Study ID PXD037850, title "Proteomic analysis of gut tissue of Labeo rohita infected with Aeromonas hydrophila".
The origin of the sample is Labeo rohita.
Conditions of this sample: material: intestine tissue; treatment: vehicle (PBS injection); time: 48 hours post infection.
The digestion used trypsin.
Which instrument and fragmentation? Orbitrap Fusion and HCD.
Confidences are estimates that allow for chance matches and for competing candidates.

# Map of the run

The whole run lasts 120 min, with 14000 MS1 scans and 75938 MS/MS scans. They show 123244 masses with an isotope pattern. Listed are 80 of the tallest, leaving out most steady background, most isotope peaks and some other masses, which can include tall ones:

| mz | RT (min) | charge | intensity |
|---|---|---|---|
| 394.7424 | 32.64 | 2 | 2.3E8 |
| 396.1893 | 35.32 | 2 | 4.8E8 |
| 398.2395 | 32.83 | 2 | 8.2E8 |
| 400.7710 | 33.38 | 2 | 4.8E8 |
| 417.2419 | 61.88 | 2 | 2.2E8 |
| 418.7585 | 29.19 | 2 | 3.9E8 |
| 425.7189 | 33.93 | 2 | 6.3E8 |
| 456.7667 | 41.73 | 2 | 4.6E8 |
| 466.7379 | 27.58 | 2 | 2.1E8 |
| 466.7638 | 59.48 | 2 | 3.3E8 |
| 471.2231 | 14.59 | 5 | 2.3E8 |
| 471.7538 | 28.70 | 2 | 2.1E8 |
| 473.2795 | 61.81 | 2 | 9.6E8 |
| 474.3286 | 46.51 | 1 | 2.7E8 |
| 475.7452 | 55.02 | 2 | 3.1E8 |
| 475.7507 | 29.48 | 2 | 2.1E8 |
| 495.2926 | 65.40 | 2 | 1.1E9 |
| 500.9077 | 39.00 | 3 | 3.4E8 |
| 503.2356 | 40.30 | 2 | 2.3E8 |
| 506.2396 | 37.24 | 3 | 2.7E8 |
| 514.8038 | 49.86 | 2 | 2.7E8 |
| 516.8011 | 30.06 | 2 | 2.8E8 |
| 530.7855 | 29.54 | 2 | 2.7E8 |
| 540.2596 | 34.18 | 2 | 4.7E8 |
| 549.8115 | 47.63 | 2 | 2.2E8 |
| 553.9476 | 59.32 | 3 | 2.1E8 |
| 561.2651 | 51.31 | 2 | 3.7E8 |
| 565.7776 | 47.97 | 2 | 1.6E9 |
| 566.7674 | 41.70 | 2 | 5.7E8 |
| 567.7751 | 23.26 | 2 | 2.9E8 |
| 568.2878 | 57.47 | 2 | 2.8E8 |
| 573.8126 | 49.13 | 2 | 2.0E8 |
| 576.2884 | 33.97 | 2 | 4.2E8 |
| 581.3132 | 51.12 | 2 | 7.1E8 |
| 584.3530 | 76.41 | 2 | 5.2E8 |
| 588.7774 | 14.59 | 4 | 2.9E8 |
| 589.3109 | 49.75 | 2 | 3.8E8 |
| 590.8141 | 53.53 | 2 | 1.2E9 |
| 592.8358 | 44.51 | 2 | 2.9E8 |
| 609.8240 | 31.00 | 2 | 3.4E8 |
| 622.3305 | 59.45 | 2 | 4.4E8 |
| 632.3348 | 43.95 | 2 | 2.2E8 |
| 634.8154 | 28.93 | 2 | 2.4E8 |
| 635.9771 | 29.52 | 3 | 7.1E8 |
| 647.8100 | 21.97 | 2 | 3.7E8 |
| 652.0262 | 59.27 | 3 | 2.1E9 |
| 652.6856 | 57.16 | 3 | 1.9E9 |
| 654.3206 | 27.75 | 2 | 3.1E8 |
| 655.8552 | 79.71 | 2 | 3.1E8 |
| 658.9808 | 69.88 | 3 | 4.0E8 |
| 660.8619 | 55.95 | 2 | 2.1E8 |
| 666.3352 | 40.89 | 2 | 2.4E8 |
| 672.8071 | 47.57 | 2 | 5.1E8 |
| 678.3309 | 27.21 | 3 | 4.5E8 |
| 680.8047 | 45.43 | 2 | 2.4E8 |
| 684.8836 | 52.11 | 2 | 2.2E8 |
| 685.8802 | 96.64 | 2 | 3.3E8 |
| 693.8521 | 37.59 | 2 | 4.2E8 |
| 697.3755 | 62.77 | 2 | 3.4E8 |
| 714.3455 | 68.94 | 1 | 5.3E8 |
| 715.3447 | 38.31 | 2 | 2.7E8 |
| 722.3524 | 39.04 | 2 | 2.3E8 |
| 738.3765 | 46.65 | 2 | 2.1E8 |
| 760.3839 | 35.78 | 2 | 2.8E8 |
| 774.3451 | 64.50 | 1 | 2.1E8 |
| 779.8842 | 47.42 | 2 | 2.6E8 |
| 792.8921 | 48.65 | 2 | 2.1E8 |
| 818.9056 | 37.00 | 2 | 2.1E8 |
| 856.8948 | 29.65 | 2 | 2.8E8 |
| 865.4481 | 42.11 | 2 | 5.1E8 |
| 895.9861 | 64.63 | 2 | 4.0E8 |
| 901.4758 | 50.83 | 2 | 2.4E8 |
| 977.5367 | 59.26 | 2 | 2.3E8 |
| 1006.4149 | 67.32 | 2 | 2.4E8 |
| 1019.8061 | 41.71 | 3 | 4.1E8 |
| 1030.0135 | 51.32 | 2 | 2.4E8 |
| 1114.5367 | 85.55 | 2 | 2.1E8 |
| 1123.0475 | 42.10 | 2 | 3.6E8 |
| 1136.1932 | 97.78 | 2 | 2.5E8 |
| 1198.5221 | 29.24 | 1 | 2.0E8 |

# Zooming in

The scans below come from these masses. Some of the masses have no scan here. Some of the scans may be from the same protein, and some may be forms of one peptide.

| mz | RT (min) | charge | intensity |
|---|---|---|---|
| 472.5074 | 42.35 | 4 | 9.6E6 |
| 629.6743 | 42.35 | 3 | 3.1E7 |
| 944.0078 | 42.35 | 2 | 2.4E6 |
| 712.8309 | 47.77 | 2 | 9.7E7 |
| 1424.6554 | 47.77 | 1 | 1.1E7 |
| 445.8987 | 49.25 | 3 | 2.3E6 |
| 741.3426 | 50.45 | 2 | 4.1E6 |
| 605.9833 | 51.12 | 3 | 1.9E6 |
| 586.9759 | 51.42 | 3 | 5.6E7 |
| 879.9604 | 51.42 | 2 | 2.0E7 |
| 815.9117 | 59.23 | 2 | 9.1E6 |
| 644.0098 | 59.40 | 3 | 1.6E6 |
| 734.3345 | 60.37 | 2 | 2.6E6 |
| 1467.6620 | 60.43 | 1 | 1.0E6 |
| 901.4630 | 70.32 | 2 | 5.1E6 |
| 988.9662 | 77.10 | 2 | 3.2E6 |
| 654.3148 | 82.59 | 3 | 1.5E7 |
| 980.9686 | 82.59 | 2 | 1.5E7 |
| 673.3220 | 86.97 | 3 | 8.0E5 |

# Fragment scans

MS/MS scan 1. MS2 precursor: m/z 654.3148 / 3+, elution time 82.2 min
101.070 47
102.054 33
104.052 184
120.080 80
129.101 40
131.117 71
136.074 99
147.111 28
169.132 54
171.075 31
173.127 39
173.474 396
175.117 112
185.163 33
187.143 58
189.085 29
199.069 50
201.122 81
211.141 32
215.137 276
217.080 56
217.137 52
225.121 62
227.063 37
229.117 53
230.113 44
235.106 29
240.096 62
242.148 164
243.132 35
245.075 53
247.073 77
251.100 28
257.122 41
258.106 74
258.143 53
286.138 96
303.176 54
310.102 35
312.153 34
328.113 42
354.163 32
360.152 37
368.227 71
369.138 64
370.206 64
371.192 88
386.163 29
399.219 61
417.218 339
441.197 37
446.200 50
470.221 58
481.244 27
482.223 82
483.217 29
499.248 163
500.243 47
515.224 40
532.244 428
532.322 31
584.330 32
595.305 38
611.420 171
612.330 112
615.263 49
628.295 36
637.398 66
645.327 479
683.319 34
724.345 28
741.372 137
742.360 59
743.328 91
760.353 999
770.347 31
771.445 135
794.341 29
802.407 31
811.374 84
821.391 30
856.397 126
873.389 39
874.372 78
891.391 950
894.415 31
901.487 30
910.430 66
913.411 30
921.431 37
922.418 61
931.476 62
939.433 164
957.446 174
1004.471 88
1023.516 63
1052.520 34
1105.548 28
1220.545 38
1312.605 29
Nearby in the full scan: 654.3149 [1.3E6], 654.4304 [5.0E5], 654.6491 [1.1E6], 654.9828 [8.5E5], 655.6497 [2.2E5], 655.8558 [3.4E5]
Hits:
1. LQQELEDTLMDLDNQR, near certain, 99%
Source protein: Myosin-11-like isoform X1 (ROHU_015601, A0A498NNZ3)
Ion assignments:
175.117 y1
303.176 y2
417.218 y3
532.244 y4
645.327 y5
760.353 y6
891.391 y7
446.200 y7++
1004.471 y8
1220.545 y10
242.148 b2
370.206 b3
499.248 b4
612.330 b5
741.372 b6
856.397 b7
957.446 b8
628.295 y5-NH3
743.328 y6-NH3
873.389 y7-H2O
874.372 y7-NH3
225.121 b2-NH3
482.223 b4-NH3
595.305 b5-NH3
724.345 b6-NH3
939.433 b8-H2O
1052.520 b9-H2O
187.143 internal TL-CO
189.085 internal DT-CO
199.069 internal DT-H2O
201.122 internal DL-CO
215.137 internal TL
217.080 internal DT
227.063 internal ED-H2O
229.117 internal DL
230.113 internal QE-CO
240.096 internal QE-H2O
243.132 internal EL
245.075 internal ED
247.073 internal MD
257.122 internal QQ
258.106 internal QE
371.192 internal QEL
386.163 internal QQE
101.070 Q immonium
102.054 E immonium
104.052 M immonium

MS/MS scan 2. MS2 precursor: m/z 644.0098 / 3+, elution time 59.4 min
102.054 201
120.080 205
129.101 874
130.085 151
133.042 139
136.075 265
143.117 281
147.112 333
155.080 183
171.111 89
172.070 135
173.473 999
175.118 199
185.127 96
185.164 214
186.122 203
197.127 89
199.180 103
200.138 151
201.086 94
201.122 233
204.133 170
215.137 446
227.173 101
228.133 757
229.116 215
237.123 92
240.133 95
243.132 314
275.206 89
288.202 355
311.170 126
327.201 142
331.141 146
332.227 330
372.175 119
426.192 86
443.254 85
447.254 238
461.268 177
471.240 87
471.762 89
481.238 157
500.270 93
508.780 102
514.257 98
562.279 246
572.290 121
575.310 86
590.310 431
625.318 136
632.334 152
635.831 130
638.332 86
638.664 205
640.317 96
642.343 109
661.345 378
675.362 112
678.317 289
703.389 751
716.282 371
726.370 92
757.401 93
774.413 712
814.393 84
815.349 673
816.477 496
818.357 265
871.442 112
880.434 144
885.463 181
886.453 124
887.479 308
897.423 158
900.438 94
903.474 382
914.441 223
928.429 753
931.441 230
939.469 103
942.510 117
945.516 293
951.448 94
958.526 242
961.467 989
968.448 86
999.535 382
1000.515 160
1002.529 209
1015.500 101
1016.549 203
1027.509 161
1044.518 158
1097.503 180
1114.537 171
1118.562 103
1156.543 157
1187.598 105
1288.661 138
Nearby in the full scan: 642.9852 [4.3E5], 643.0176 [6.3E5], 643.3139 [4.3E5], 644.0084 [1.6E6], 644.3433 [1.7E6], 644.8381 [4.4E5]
Hits:
1. (+43.01)-KLEEVTGNAELLEEGKK, toss-up, 45%
Source protein: Myosin-11-like isoform X1 (ROHU_015601, A0A498NNZ3), if the peptide is right
Ion assignments:
147.112 y1
275.206 y2
332.227 y3
461.268 y4
590.310 y5
703.389 y6
816.477 y7
945.516 y8
1016.549 y9
508.780 y9++
1288.661 y12
642.343 b5
914.441 b8
1114.537 b10
129.101 y1-H2O
130.085 y1-NH3
443.254 y4-H2O
999.535 y9-NH3
500.270 y9-NH3++
635.831 y12-H2O++
871.442 y16-NH3++
625.318 b5-NH3
897.423 b8-NH3
1097.503 b10-NH3
886.453 a8
638.332 p-NH3+++
372.175 internal LEE
471.240 internal LEEV
102.054 E immonium

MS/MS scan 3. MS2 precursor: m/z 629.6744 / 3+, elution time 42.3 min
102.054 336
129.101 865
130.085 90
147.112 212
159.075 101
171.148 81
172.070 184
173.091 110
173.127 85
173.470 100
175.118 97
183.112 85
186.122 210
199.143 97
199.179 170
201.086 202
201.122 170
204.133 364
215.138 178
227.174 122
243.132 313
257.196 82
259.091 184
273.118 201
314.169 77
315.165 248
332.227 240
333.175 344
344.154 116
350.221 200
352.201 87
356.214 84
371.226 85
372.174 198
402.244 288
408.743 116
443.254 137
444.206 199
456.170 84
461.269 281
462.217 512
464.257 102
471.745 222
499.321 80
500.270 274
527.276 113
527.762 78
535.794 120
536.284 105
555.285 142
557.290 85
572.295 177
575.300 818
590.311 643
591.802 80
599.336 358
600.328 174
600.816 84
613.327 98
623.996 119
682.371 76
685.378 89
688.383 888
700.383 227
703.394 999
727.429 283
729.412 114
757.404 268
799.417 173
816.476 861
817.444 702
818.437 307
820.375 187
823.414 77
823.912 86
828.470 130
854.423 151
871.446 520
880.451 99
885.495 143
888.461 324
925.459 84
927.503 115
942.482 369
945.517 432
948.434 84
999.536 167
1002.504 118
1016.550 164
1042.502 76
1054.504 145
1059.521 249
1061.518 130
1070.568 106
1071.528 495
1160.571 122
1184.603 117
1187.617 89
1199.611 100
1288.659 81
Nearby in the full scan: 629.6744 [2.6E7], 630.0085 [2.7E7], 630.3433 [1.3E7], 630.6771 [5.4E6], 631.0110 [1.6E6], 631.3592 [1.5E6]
Hits:
1. KLEEVTGNAELLEEGKK, near certain, 98%
Source protein: Myosin-11-like isoform X1 (ROHU_015601, A0A498NNZ3)
Ion assignments:
147.112 y1
332.227 y3
461.269 y4
590.311 y5
703.394 y6
352.201 y6++
816.476 y7
408.743 y7++
945.517 y8
1016.550 y9
1187.617 y11
1288.659 y12
823.414 y15++
371.226 b3
500.270 b4
599.336 b5
700.383 b6
757.404 b7
871.446 b8
942.482 b9
471.745 b9++
1071.528 b10
1184.603 b11
129.101 y1-H2O
130.085 y1-NH3
257.196 y2-H2O
443.254 y4-H2O
572.295 y5-H2O
685.378 y6-H2O
927.503 y8-H2O
464.257 y8-H2O++
999.536 y9-NH3
557.290 y10-NH3++
682.371 b6-H2O
854.423 b8-NH3
925.459 b9-NH3
1054.504 b10-NH3
729.412 a7
623.996 p-NH3+++
159.075 internal TG
172.070 internal GN
173.091 internal AE-CO
173.127 internal VT-CO
183.112 internal VT-H2O
186.122 internal GK
199.179 internal LL-CO
201.086 internal AE
201.122 internal VT
215.138 internal LE-CO
227.174 internal LL
243.132 internal LE
259.091 internal EE
273.118 internal TGN
314.169 internal AEL
315.165 internal EGK
344.154 internal TGNA
356.214 internal ELL
372.174 internal LEE
444.206 internal EEGK
102.054 E immonium
823.912 y15++ M+1

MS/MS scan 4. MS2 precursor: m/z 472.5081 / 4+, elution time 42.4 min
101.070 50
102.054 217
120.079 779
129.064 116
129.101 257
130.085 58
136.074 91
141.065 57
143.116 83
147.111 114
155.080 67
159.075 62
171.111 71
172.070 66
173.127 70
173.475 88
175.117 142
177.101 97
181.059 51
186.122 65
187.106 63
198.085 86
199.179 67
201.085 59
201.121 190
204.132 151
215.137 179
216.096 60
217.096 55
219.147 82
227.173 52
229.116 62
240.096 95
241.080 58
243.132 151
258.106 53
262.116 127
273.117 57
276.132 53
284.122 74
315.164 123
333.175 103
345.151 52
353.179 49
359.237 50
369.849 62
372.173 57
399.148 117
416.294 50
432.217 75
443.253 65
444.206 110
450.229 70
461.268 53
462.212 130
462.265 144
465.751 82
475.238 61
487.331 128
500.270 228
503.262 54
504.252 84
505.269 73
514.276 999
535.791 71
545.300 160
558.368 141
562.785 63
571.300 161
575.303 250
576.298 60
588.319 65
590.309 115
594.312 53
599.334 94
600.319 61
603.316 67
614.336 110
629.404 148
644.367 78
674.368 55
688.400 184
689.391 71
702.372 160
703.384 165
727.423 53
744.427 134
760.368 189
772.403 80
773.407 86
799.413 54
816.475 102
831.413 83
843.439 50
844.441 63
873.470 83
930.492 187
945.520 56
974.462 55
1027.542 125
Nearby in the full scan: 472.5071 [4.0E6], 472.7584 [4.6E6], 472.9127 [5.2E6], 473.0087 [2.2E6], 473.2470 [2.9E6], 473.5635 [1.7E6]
Hits:
1. KKLEEVTGNAELLEEGK, near certain, 99%
Source protein: Myosin-11-like isoform X1 (ROHU_015601, A0A498NNZ3)
Ion assignments:
147.111 y1
204.132 y2
333.175 y3
462.212 y4
575.303 y5
688.400 y6
129.101 b2++
727.423 b6
443.253 b8++
500.270 b9++
535.791 b10++
600.319 b11++
130.085 y1-NH3
186.122 y2-H2O
187.106 y2-NH3
315.164 y3-H2O
444.206 y4-H2O
799.413 y7-H2O
102.054 E immonium

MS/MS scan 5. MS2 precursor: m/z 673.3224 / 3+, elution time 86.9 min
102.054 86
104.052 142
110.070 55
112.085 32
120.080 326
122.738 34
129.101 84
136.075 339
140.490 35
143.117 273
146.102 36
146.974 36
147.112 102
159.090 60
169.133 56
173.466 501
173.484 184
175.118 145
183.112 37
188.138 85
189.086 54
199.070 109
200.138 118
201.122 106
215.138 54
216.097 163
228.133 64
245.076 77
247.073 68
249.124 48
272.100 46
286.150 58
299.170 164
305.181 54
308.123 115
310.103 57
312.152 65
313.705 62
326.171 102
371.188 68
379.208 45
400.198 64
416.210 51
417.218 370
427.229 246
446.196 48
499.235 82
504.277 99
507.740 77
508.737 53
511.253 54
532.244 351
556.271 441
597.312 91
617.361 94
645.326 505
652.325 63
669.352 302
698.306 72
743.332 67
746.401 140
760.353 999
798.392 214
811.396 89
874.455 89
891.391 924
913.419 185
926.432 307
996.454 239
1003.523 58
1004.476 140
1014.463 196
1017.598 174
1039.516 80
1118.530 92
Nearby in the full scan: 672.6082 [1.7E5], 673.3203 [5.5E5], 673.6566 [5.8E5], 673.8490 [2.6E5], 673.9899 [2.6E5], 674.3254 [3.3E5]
Against scan 1, this peptide measures about 57.02 Da heavier. Recurring here: scan 1's y1, y3, y4, y5, y6, y7, y7++ and y8. Moved by the same mass: that scan's b2 to 299.170, b3 to 427.229, b4 to 556.271, b5 to 669.352, b6 to 798.392.
Hits:
1. (+57.02)-LQQELEDTLMDLDNQR, likely, 75%
Source protein: Myosin-11-like isoform X1 (ROHU_015601, A0A498NNZ3), if the peptide is right
Ion assignments:
175.118 y1
417.218 y3
532.244 y4
645.326 y5
760.353 y6
891.391 y7
446.196 y7++
1004.476 y8
299.170 b2
427.229 b3
556.271 b4
669.352 b5
798.392 b6
913.419 b7
1014.463 b8
286.150 y2-NH3
743.332 y6-NH3
652.325 b5-NH3
996.454 b8-H2O
143.117 a1
215.138 internal TL
245.076 internal ED
247.073 internal MD
371.188 internal QEL
102.054 E immonium
104.052 M immonium
112.085 R-NH3 immonium

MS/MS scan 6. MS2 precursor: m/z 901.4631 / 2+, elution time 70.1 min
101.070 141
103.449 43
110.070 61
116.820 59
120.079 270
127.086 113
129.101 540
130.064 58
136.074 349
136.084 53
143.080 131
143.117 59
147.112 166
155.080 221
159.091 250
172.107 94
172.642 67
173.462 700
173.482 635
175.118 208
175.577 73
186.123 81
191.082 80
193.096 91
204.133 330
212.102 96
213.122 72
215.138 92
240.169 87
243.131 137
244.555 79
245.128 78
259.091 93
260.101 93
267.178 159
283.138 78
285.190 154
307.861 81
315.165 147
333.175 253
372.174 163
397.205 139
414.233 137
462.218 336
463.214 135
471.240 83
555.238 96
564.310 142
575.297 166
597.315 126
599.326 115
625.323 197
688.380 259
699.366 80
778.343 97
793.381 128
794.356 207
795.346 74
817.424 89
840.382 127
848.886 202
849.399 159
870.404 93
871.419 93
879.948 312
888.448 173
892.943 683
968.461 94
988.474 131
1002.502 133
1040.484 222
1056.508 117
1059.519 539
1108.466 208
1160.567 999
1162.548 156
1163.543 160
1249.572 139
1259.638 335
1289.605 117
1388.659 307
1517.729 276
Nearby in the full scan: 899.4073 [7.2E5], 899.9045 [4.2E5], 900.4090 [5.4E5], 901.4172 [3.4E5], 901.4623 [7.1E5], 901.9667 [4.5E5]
Against scan 4, this peptide measures about 85.09 Da lighter. Shared peaks include that scan's y1, y2, y3, y4 and y5.
Hits:
1. (+43.01)-KLEEVTGNAELLEEGK, very likely, 90%
Source protein: Myosin-11-like isoform X1 (ROHU_015601, A0A498NNZ3)
Ion assignments:
147.112 y1
204.133 y2
333.175 y3
462.218 y4
575.297 y5
688.380 y6
817.424 y7
888.448 y8
1002.502 y9
1059.519 y10
1160.567 y11
1259.638 y12
1517.729 y14
172.107 b1
285.190 b2
414.233 b3
129.101 y1-H2O
186.123 y2-H2O
315.165 y3-H2O
267.178 b2-H2O
397.205 b3-NH3
625.323 b5-NH3
968.461 b9-NH3
892.943 p-NH3++
372.174 internal LEE
471.240 internal LEEV

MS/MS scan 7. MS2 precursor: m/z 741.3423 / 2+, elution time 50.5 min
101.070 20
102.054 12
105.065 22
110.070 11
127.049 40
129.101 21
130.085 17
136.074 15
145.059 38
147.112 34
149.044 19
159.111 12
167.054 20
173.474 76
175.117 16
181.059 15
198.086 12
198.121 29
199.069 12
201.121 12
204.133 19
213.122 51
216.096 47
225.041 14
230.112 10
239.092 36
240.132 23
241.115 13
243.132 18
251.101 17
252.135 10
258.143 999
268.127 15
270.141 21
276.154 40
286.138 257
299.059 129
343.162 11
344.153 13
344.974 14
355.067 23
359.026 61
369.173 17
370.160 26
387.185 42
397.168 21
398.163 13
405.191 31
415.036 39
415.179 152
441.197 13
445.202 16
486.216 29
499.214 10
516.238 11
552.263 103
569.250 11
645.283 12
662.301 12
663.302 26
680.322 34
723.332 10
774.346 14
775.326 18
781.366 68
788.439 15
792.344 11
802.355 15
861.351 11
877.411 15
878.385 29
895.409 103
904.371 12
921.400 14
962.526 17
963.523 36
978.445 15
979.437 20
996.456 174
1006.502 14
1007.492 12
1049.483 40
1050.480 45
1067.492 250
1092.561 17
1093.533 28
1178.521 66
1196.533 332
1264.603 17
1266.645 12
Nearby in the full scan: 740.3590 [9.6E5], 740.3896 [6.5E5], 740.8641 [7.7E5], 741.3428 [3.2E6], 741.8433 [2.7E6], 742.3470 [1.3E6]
Hits:
1. (+57.02)-DLEATNTQFEEK, likely, 65%
2. D(+57.02)LEATNTQFEEK, long shot, 5%
Too few site-determining ions to place the modification firmly.
Source protein: Myosin-11-like isoform X1 (ROHU_015601, A0A498NNZ3), if the peptide is right
Ion assignments for the first candidate:
147.112 y1
276.154 y2
405.191 y3
552.263 y4
680.322 y5
781.366 y6
895.409 y7
996.456 y8
1067.492 y9
1196.533 y10
286.138 b2
415.179 b3
486.216 b4
802.355 b7
129.101 y1-H2O
130.085 y1-NH3
878.385 y7-NH3
978.445 y8-H2O
979.437 y8-NH3
1049.483 y9-H2O
1178.521 y10-H2O
268.127 b2-H2O
397.168 b3-H2O
569.250 b5-H2O
145.059 a1
258.143 a2
387.185 a3
198.086 internal TN-H2O
216.096 internal TN
230.112 internal TQ
243.132 internal LE
344.153 internal NTQ
445.202 internal TNTQ
101.070 Q immonium
102.054 E immonium
1050.480 y9-H2O M+1

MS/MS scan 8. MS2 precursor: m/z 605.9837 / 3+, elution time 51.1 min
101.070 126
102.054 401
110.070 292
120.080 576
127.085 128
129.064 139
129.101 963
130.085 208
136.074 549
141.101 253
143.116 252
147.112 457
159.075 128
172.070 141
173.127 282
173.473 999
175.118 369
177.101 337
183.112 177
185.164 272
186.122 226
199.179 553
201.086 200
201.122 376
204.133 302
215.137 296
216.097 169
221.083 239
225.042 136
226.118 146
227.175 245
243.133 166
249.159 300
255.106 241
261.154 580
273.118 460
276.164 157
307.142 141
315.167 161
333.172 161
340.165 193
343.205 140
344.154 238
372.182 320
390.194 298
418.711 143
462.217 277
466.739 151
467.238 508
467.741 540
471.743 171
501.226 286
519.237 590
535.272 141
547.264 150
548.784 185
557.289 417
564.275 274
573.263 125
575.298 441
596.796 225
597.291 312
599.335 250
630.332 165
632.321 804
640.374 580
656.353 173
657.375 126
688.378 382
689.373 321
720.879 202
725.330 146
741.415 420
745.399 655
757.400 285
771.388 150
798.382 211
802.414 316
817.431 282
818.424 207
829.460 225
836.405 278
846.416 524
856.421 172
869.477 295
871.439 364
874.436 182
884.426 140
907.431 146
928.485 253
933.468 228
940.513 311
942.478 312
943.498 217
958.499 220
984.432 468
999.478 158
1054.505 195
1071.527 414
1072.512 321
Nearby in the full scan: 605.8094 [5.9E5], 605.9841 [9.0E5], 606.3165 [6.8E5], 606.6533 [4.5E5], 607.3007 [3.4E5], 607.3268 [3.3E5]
Against scan 3, this peptide measures about 71.07 Da lighter. Shared peaks include scan 3's b5, b7, b8, b9, b9++, b10 and y1. Moved by the same mass: that scan's y4 to 390.194 (y3 here), y5 to 519.237 (y4 here), y6 to 632.321 (y5 here), y7 to 745.399 (y6 here), y8 to 874.436 (y7 here).
Hits:
1. KLEEVTGNAELLEE(+57.02)GK, toss-up, 50%
2. KLEEVTGNAELLE(+57.02)EGK, long shot, 20%
Too few site-determining ions to place the modification firmly.
Source protein: Myosin-11-like isoform X1 (ROHU_015601, A0A498NNZ3), if the peptide is right
Ion assignments for the first candidate:
147.112 y1
204.133 y2
390.194 y3
519.237 y4
632.321 y5
745.399 y6
874.436 y7
599.335 b5
757.400 b7
871.439 b8
942.478 b9
471.743 b9++
1071.527 b10
129.101 y1-H2O
130.085 y1-NH3
186.122 y2-H2O
372.182 y3-H2O
501.226 y4-H2O
856.421 y7-H2O
1054.505 b10-NH3
798.382 b14-NH3++
255.106 internal TGN-H2O
273.118 internal TGN
344.154 internal TGNA
102.054 E immonium

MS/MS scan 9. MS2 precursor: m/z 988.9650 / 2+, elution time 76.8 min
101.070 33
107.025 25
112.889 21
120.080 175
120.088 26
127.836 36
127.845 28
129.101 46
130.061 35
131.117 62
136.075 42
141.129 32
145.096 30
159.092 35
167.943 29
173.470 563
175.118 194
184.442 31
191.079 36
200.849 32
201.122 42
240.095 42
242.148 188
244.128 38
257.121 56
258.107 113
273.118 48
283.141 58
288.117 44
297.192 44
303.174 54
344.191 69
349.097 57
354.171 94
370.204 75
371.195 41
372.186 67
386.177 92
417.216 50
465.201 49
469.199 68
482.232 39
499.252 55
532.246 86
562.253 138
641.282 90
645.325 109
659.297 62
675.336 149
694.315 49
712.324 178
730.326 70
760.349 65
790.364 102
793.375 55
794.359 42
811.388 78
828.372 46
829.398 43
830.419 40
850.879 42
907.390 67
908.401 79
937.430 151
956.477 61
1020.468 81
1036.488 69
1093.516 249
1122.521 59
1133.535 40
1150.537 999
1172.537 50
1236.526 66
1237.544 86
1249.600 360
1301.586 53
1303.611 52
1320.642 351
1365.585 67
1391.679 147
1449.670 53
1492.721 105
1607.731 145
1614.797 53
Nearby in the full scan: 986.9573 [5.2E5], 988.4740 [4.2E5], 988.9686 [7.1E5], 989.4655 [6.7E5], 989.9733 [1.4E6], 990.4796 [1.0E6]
Against scan 1, this peptide measures about 15.99 Da heavier. Shared peaks include scan 1's b3, b4, y1, y2, y3, y4, y5 and y6. Shifted by that mass: that scan's y7 to 907.390, y8 to 1020.468, y10 to 1236.526.
Hits:
1. LQQELEDTLM(+15.99)DLDNQR, near certain, 99%
Source protein: Myosin-11-like isoform X1 (ROHU_015601, A0A498NNZ3)
Ion assignments:
175.118 y1
303.174 y2
417.216 y3
532.246 y4
645.325 y5
760.349 y6
907.390 y7
1020.468 y8
1236.526 y10
1365.585 y11
1607.731 y13
242.148 b2
370.204 b3
499.252 b4
956.477 y8-CH4SO
1301.586 y11-CH4SO
482.232 b4-NH3
101.070 Q immonium

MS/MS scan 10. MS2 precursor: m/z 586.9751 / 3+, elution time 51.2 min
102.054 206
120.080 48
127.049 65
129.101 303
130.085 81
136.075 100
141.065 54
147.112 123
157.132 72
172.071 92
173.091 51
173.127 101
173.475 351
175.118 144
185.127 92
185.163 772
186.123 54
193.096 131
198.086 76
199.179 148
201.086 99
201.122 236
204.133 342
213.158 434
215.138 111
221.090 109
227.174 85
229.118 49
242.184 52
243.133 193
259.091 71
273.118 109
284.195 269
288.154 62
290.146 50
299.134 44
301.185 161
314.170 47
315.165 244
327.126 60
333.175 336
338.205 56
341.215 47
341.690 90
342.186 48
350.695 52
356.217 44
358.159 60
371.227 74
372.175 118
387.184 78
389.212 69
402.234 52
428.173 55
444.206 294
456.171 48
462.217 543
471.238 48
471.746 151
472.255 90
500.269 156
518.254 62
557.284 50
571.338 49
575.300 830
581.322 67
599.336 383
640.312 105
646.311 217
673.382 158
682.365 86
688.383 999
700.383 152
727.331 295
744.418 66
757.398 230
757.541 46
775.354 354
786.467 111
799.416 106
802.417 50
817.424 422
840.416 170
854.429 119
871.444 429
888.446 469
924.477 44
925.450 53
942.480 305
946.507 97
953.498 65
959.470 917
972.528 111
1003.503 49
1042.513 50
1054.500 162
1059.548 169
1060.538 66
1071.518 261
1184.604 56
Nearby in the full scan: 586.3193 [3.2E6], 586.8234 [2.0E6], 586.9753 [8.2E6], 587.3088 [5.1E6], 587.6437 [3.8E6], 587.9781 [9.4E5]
Against scan 6, this peptide measures about 43.01 Da lighter. The peaks in common include that scan's y1, y2, y3, y4, y5, y6 and y7. Shifted by that mass: scan 6's b2 to 242.184, b3 to 371.227.
Hits:
1. KLEEVTGNAELLEEGK, near certain, 99%
Source protein: Myosin-11-like isoform X1 (ROHU_015601, A0A498NNZ3)
Ion assignments:
147.112 y1
204.133 y2
333.175 y3
462.217 y4
575.300 y5
288.154 y5++
688.383 y6
817.424 y7
242.184 b2
371.227 b3
500.269 b4
599.336 b5
700.383 b6
350.695 b6++
757.398 b7
871.444 b8
942.480 b9
471.746 b9++
1071.518 b10
1184.604 b11
129.101 y1-H2O
130.085 y1-NH3
186.123 y2-H2O
315.165 y3-H2O
444.206 y4-H2O
557.284 y5-H2O
799.416 y7-H2O
581.322 b5-H2O
341.690 b6-H2O++
924.477 b9-H2O
925.450 b9-NH3
1054.500 b10-NH3
571.338 a5
172.071 internal GN
173.091 internal AE-CO
199.179 internal LL-CO
201.086 internal AE
215.138 internal LE-CO
227.174 internal LL
229.118 internal EV
243.133 internal LE
259.091 internal EE
273.118 internal TGN
314.170 internal AEL
338.205 internal ELL-H2O
356.217 internal ELL
358.159 internal EEV
372.175 internal LEE
102.054 E immonium
Further peaks fit a co-eluting peptide: LSGEITGLTPGK, 2+, precursor 586.83. Ions: b2 201.122, y3 301.185, b4 387.184, y4 402.234, y7 673.382, y8 786.467, y10 972.528

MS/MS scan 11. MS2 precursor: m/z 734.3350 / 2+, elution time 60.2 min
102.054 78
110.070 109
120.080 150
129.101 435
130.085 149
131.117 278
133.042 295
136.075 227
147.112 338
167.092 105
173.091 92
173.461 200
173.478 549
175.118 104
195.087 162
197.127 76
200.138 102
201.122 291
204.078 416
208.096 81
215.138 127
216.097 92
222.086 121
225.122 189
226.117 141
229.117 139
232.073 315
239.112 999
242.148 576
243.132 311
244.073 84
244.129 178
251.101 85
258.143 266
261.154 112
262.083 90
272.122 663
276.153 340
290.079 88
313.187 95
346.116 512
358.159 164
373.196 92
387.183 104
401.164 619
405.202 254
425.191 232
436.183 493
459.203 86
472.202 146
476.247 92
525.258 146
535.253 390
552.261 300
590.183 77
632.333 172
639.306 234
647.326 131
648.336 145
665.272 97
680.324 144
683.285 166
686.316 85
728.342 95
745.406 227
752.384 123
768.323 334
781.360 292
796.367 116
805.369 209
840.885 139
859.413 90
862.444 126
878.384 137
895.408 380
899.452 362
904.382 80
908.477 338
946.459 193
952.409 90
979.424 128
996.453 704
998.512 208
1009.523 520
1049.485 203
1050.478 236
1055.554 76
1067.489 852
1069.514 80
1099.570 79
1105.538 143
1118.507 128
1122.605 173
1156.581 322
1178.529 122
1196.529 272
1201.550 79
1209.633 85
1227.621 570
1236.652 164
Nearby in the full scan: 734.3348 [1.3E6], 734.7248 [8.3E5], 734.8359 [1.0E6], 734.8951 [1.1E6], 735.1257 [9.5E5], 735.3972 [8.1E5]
Hits:
1. (+43.01)-DLEATNTQFEEK, very likely, 85%
Source protein: Myosin-11-like isoform X1 (ROHU_015601, A0A498NNZ3)
Ion assignments:
147.112 y1
276.153 y2
552.261 y4
680.324 y5
781.360 y6
895.408 y7
996.453 y8
1067.489 y9
1196.529 y10
272.122 b2
401.164 b3
472.202 b4
129.101 y1-H2O
130.085 y1-NH3
258.143 y2-H2O
387.183 y3-H2O
878.384 y7-NH3
979.424 y8-NH3
1049.485 y9-H2O
1178.529 y10-H2O
244.129 a2
102.054 E immonium
120.080 F immonium

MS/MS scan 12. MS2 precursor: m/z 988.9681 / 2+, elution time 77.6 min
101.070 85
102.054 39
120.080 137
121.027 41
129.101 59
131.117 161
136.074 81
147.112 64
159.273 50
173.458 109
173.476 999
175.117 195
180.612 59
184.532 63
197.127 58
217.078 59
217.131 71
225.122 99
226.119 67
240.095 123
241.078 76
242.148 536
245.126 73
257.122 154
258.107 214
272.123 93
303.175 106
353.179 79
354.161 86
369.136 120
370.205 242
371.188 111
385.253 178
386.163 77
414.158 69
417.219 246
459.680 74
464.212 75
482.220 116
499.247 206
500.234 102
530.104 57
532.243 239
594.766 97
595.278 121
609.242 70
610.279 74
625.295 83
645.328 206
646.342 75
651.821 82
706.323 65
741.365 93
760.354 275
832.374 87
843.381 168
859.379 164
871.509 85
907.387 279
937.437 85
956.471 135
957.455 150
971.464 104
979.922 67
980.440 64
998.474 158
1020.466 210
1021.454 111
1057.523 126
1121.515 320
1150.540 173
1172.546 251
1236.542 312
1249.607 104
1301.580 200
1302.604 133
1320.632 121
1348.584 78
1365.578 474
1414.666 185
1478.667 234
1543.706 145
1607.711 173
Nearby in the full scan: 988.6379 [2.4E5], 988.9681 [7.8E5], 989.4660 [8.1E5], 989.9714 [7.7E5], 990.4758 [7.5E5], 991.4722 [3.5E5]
The same precursor as scan 9. Recurring here: that scan's y4, y5, y6, y7, y8, y10, y11 and y13.
Hits:
1. LQQELEDTLM(+15.99)DLDNQR, near certain, 99%
Source protein: Myosin-11-like isoform X1 (ROHU_015601, A0A498NNZ3)
Ion assignments:
175.117 y1
303.175 y2
417.219 y3
532.243 y4
645.328 y5
760.354 y6
907.387 y7
1020.466 y8
1121.515 y9
1236.542 y10
1365.578 y11
1478.667 y12
1607.711 y13
242.148 b2
370.205 b3
499.247 b4
741.365 b6
957.455 b8
956.471 y8-CH4SO
1057.523 y9-CH4SO
1172.546 y10-CH4SO
1301.580 y11-CH4SO
1414.666 y12-CH4SO
1543.706 y13-CH4SO
859.379 y14-H2O++
225.122 b2-NH3
353.179 b3-NH3
482.220 b4-NH3
980.440 p-NH3++
217.078 internal DT
240.095 internal QE-H2O
257.122 internal QQ
258.107 internal QE
371.188 internal QEL
386.163 internal QQE
500.234 internal QELE
101.070 Q immonium
102.054 E immonium

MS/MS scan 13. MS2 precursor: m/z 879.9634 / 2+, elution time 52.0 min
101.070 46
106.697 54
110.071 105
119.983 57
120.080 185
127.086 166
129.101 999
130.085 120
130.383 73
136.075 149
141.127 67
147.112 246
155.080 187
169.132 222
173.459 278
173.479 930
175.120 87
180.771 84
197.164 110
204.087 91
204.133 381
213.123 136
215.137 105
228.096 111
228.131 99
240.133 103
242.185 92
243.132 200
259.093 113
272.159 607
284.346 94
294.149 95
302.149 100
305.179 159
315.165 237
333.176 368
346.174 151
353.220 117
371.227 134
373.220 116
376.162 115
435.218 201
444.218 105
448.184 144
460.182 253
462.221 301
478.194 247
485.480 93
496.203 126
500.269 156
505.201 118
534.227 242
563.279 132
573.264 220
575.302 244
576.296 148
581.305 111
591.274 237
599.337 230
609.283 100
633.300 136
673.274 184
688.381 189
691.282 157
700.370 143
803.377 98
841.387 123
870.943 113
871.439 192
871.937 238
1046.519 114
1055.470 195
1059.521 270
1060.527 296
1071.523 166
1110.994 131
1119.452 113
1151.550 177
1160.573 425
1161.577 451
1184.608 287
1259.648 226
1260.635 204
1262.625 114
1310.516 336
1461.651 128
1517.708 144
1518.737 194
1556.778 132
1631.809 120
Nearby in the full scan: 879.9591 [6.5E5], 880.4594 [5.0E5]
The same neutral mass as scan 10, at another charge. Recurring here: that scan's b10, b11, y1, y2, y3, y4, y5 and y6.
Hits:
1. KLEEVTGNAELLEEGK, near certain, 99%
Source protein: Myosin-11-like isoform X1 (ROHU_015601, A0A498NNZ3)
Ion assignments:
147.112 y1
204.133 y2
333.176 y3
462.221 y4
575.302 y5
688.381 y6
1059.521 y10
1160.573 y11
1259.648 y12
1517.708 y14
242.185 b2
371.227 b3
500.269 b4
599.337 b5
871.439 b8
1071.523 b10
1184.608 b11
129.101 y1-H2O
130.085 y1-NH3
315.165 y3-H2O
353.220 b3-H2O
870.943 p-H2O++
1060.527 y10 M+1
1161.577 y11 M+1

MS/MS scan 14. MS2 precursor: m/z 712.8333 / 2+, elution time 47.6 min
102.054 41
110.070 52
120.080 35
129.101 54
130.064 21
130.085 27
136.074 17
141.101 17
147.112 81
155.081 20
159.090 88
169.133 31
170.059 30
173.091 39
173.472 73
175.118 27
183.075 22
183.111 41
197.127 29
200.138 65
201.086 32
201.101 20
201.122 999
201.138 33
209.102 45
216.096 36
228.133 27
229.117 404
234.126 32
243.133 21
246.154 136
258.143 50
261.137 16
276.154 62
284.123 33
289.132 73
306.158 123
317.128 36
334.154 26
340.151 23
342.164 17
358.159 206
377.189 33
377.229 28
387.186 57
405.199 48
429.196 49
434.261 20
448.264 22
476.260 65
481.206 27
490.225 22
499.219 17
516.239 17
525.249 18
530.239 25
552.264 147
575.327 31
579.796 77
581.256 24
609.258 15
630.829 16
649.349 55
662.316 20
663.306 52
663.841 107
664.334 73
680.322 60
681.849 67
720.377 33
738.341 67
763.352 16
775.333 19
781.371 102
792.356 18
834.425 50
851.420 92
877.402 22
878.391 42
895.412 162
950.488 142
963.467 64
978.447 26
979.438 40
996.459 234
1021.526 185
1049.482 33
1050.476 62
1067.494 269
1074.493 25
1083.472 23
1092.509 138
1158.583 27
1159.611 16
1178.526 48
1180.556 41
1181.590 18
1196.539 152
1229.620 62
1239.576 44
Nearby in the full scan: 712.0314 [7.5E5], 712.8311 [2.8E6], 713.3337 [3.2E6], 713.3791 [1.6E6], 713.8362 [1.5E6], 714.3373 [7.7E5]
Relative to scan 11, this peptide measures about 43.00 Da lighter. Shared peaks include that scan's y2, y4, y5, y6, y7, y8, y9 and y10. Moved by the same mass: scan 11's b2 to 229.117, b3 to 358.159, b4 to 429.196.
Hits:
1. DLEATNTQFEEK, near certain, 99%
Source protein: Myosin-11-like isoform X1 (ROHU_015601, A0A498NNZ3)
Ion assignments:
147.112 y1
276.154 y2
405.199 y3
552.264 y4
680.322 y5
781.371 y6
895.412 y7
996.459 y8
1067.494 y9
1196.539 y10
229.117 b2
358.159 b3
429.196 b4
530.239 b5
129.101 y1-H2O
130.085 y1-NH3
258.143 y2-H2O
387.186 y3-H2O
662.316 y5-H2O
763.352 y6-H2O
877.402 y7-H2O
878.391 y7-NH3
978.447 y8-H2O
979.438 y8-NH3
1049.482 y9-H2O
1050.476 y9-NH3
525.249 y9-H2O++
1178.526 y10-H2O
340.151 b3-H2O
201.122 a2
155.081 internal AT-H2O
173.091 internal AT
183.075 internal EA-H2O
201.086 internal EA
216.096 internal TN
243.133 internal LE
102.054 E immonium
120.080 F immonium
Further peaks fit a co-eluting peptide: VPAHAVITFEDAR, 2+, precursor 713.38. Ions: y1 175.118, b2 197.127, y2 246.154, b5 476.260, y4 490.225, b6 575.327, y6 738.341, y7 851.420, y8 950.488, y9 1021.526, y10 1158.583, y11 1229.620

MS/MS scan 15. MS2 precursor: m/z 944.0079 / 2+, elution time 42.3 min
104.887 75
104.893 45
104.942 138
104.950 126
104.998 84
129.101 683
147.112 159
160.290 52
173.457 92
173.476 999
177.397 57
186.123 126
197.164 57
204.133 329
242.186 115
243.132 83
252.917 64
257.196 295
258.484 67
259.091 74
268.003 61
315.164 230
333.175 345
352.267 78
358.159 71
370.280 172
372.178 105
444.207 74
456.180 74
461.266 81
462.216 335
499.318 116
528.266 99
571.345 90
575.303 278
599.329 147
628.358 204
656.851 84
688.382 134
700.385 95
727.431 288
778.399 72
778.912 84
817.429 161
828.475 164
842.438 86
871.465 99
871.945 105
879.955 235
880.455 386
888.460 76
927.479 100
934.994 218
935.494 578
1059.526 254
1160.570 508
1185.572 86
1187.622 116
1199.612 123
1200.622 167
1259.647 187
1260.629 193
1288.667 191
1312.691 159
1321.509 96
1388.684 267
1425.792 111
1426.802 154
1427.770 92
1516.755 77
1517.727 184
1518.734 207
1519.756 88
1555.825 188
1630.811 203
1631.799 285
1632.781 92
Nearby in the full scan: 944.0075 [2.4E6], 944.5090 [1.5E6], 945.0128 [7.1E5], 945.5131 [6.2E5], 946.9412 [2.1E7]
Same neutral mass as scan 4, in a different charge state and at about the same time. Shared peaks include that scan's b6, y1, y2, y3, y4 and y5.
Hits:
1. KKLEEVTGNAELLEEGK, near certain, 99%
Source protein: Myosin-11-like isoform X1 (ROHU_015601, A0A498NNZ3)
Ion assignments:
147.112 y1
204.133 y2
333.175 y3
462.216 y4
575.303 y5
688.382 y6
817.429 y7
888.460 y8
1059.526 y10
1160.570 y11
1259.647 y12
1388.684 y13
1517.727 y14
1630.811 y15
879.955 y16++
257.196 b2
370.280 b3
499.318 b4
628.358 b5
727.431 b6
828.475 b7
1199.612 b11
1312.691 b12
656.851 b12++
1425.792 b13
842.438 b15++
129.101 y1-H2O
186.123 y2-H2O
315.164 y3-H2O
444.207 y4-H2O
352.267 b3-H2O
934.994 p-H2O++
935.494 p-NH3++
242.186 internal KL
243.132 internal LE
259.091 internal EE
358.159 internal EEV
880.455 y16++ M+1
1200.622 b11 M+1
1426.802 b13 M+1
1518.734 y14 M+1

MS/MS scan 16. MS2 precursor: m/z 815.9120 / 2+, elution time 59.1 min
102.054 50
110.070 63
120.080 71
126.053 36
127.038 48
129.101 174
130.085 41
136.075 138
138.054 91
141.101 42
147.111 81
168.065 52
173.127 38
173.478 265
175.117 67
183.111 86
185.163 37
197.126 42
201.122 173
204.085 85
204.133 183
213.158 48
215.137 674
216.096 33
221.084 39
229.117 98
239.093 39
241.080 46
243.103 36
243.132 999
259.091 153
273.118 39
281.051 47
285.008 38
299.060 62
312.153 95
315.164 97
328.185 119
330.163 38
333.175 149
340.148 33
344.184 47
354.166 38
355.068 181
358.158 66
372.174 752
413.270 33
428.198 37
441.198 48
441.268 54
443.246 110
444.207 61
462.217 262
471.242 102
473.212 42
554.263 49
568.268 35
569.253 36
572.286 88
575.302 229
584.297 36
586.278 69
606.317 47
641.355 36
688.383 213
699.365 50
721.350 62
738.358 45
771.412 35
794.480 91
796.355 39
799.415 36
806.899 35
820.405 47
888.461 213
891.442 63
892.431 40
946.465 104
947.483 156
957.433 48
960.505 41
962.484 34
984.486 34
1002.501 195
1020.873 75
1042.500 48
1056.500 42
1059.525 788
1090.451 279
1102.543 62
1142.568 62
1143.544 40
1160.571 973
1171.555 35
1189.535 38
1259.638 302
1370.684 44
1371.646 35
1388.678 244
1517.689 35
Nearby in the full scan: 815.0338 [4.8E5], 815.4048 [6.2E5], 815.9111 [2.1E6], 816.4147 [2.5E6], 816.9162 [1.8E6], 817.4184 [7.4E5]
Against scan 10, this peptide measures about 128.09 Da lighter. Recurring here: that scan's y1, y2, y3, y4, y5 and y6. Moved by the same mass: scan 10's b3 to 243.132 (b2 here), b4 to 372.174 (b3 here), b5 to 471.242 (b4 here), b6 to 572.286 (b5 here).
Hits:
1. LEEVTGNAELLEEGK, near certain, 99%
Source protein: Myosin-11-like isoform X1 (ROHU_015601, A0A498NNZ3)
Ion assignments:
147.111 y1
204.133 y2
333.175 y3
462.217 y4
575.302 y5
688.383 y6
888.461 y8
1002.501 y9
1059.525 y10
1160.571 y11
1259.638 y12
1388.678 y13
243.132 b2
372.174 b3
471.242 b4
572.286 b5
129.101 y1-H2O
130.085 y1-NH3
315.164 y3-H2O
444.207 y4-H2O
799.415 y7-H2O
984.486 y9-H2O
1042.500 y10-NH3
1142.568 y11-H2O
1143.544 y11-NH3
1371.646 y13-NH3
354.166 b3-H2O
215.137 a2
443.246 a4
806.899 p-H2O++
173.127 internal VT-CO
183.111 internal VT-H2O
201.122 internal VT
229.117 internal EV
241.080 internal EE-H2O
259.091 internal EE
273.118 internal TGN
312.153 internal EVT-H2O
330.163 internal EVT
340.148 internal EEV-H2O
358.158 internal EEV
102.054 E immonium

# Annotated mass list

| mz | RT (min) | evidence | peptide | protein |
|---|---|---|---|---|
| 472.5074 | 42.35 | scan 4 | KKLEEVTGNAELLEEGK | Myosin-11-like isoform X1 (A0A498NNZ3) |
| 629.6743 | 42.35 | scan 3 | KLEEVTGNAELLEEGKK | Myosin-11-like isoform X1 (A0A498NNZ3) |
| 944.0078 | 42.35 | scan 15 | KKLEEVTGNAELLEEGK | Myosin-11-like isoform X1 (A0A498NNZ3) |
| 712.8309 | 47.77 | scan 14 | DLEATNTQFEEK | Myosin-11-like isoform X1 (A0A498NNZ3) |
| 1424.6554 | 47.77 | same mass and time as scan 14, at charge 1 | DLEATNTQFEEK | Myosin-11-like isoform X1 (A0A498NNZ3) |
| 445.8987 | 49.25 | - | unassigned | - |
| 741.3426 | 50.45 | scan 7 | (+57.02)-DLEATNTQFEEK (uncertain) | Myosin-11-like isoform X1 (A0A498NNZ3), if the peptide is right |
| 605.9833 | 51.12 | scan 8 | KLEEVTGNAELLEE(+57.02)GK (uncertain) | Myosin-11-like isoform X1 (A0A498NNZ3), if the peptide is right |
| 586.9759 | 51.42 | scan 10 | KLEEVTGNAELLEEGK | Myosin-11-like isoform X1 (A0A498NNZ3) |
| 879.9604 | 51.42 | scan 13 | KLEEVTGNAELLEEGK | Myosin-11-like isoform X1 (A0A498NNZ3) |
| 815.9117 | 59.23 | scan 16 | LEEVTGNAELLEEGK | Myosin-11-like isoform X1 (A0A498NNZ3) |
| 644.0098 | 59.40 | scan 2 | (+43.01)-KLEEVTGNAELLEEGKK (only a guess) | Myosin-11-like isoform X1 (A0A498NNZ3), if the peptide is right |
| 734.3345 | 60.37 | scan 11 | (+43.01)-DLEATNTQFEEK | Myosin-11-like isoform X1 (A0A498NNZ3) |
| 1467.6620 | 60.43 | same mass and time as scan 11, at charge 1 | (+43.01)-DLEATNTQFEEK | Myosin-11-like isoform X1 (A0A498NNZ3) |
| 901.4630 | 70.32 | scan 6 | (+43.01)-KLEEVTGNAELLEEGK | Myosin-11-like isoform X1 (A0A498NNZ3) |
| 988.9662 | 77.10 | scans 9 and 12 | LQQELEDTLM(+15.99)DLDNQR | Myosin-11-like isoform X1 (A0A498NNZ3) |
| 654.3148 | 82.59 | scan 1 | LQQELEDTLMDLDNQR | Myosin-11-like isoform X1 (A0A498NNZ3) |
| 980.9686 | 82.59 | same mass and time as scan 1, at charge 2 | LQQELEDTLMDLDNQR | Myosin-11-like isoform X1 (A0A498NNZ3) |
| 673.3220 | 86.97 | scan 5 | (+57.02)-LQQELEDTLMDLDNQR (uncertain) | Myosin-11-like isoform X1 (A0A498NNZ3), if the peptide is right |

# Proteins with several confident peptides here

- Scans 1, 3, 4, 6, 9, 10, 11, 12, 13, 14, 15 and 16: 6 peptides of Myosin-11-like isoform X1 (ROHU_015601, A0A498NNZ3). These scans cover residues 1254-1271, 1276-1287 and 1301-1316 of its 1816 residues. Scans 2, 5, 7 and 8 may belong here too.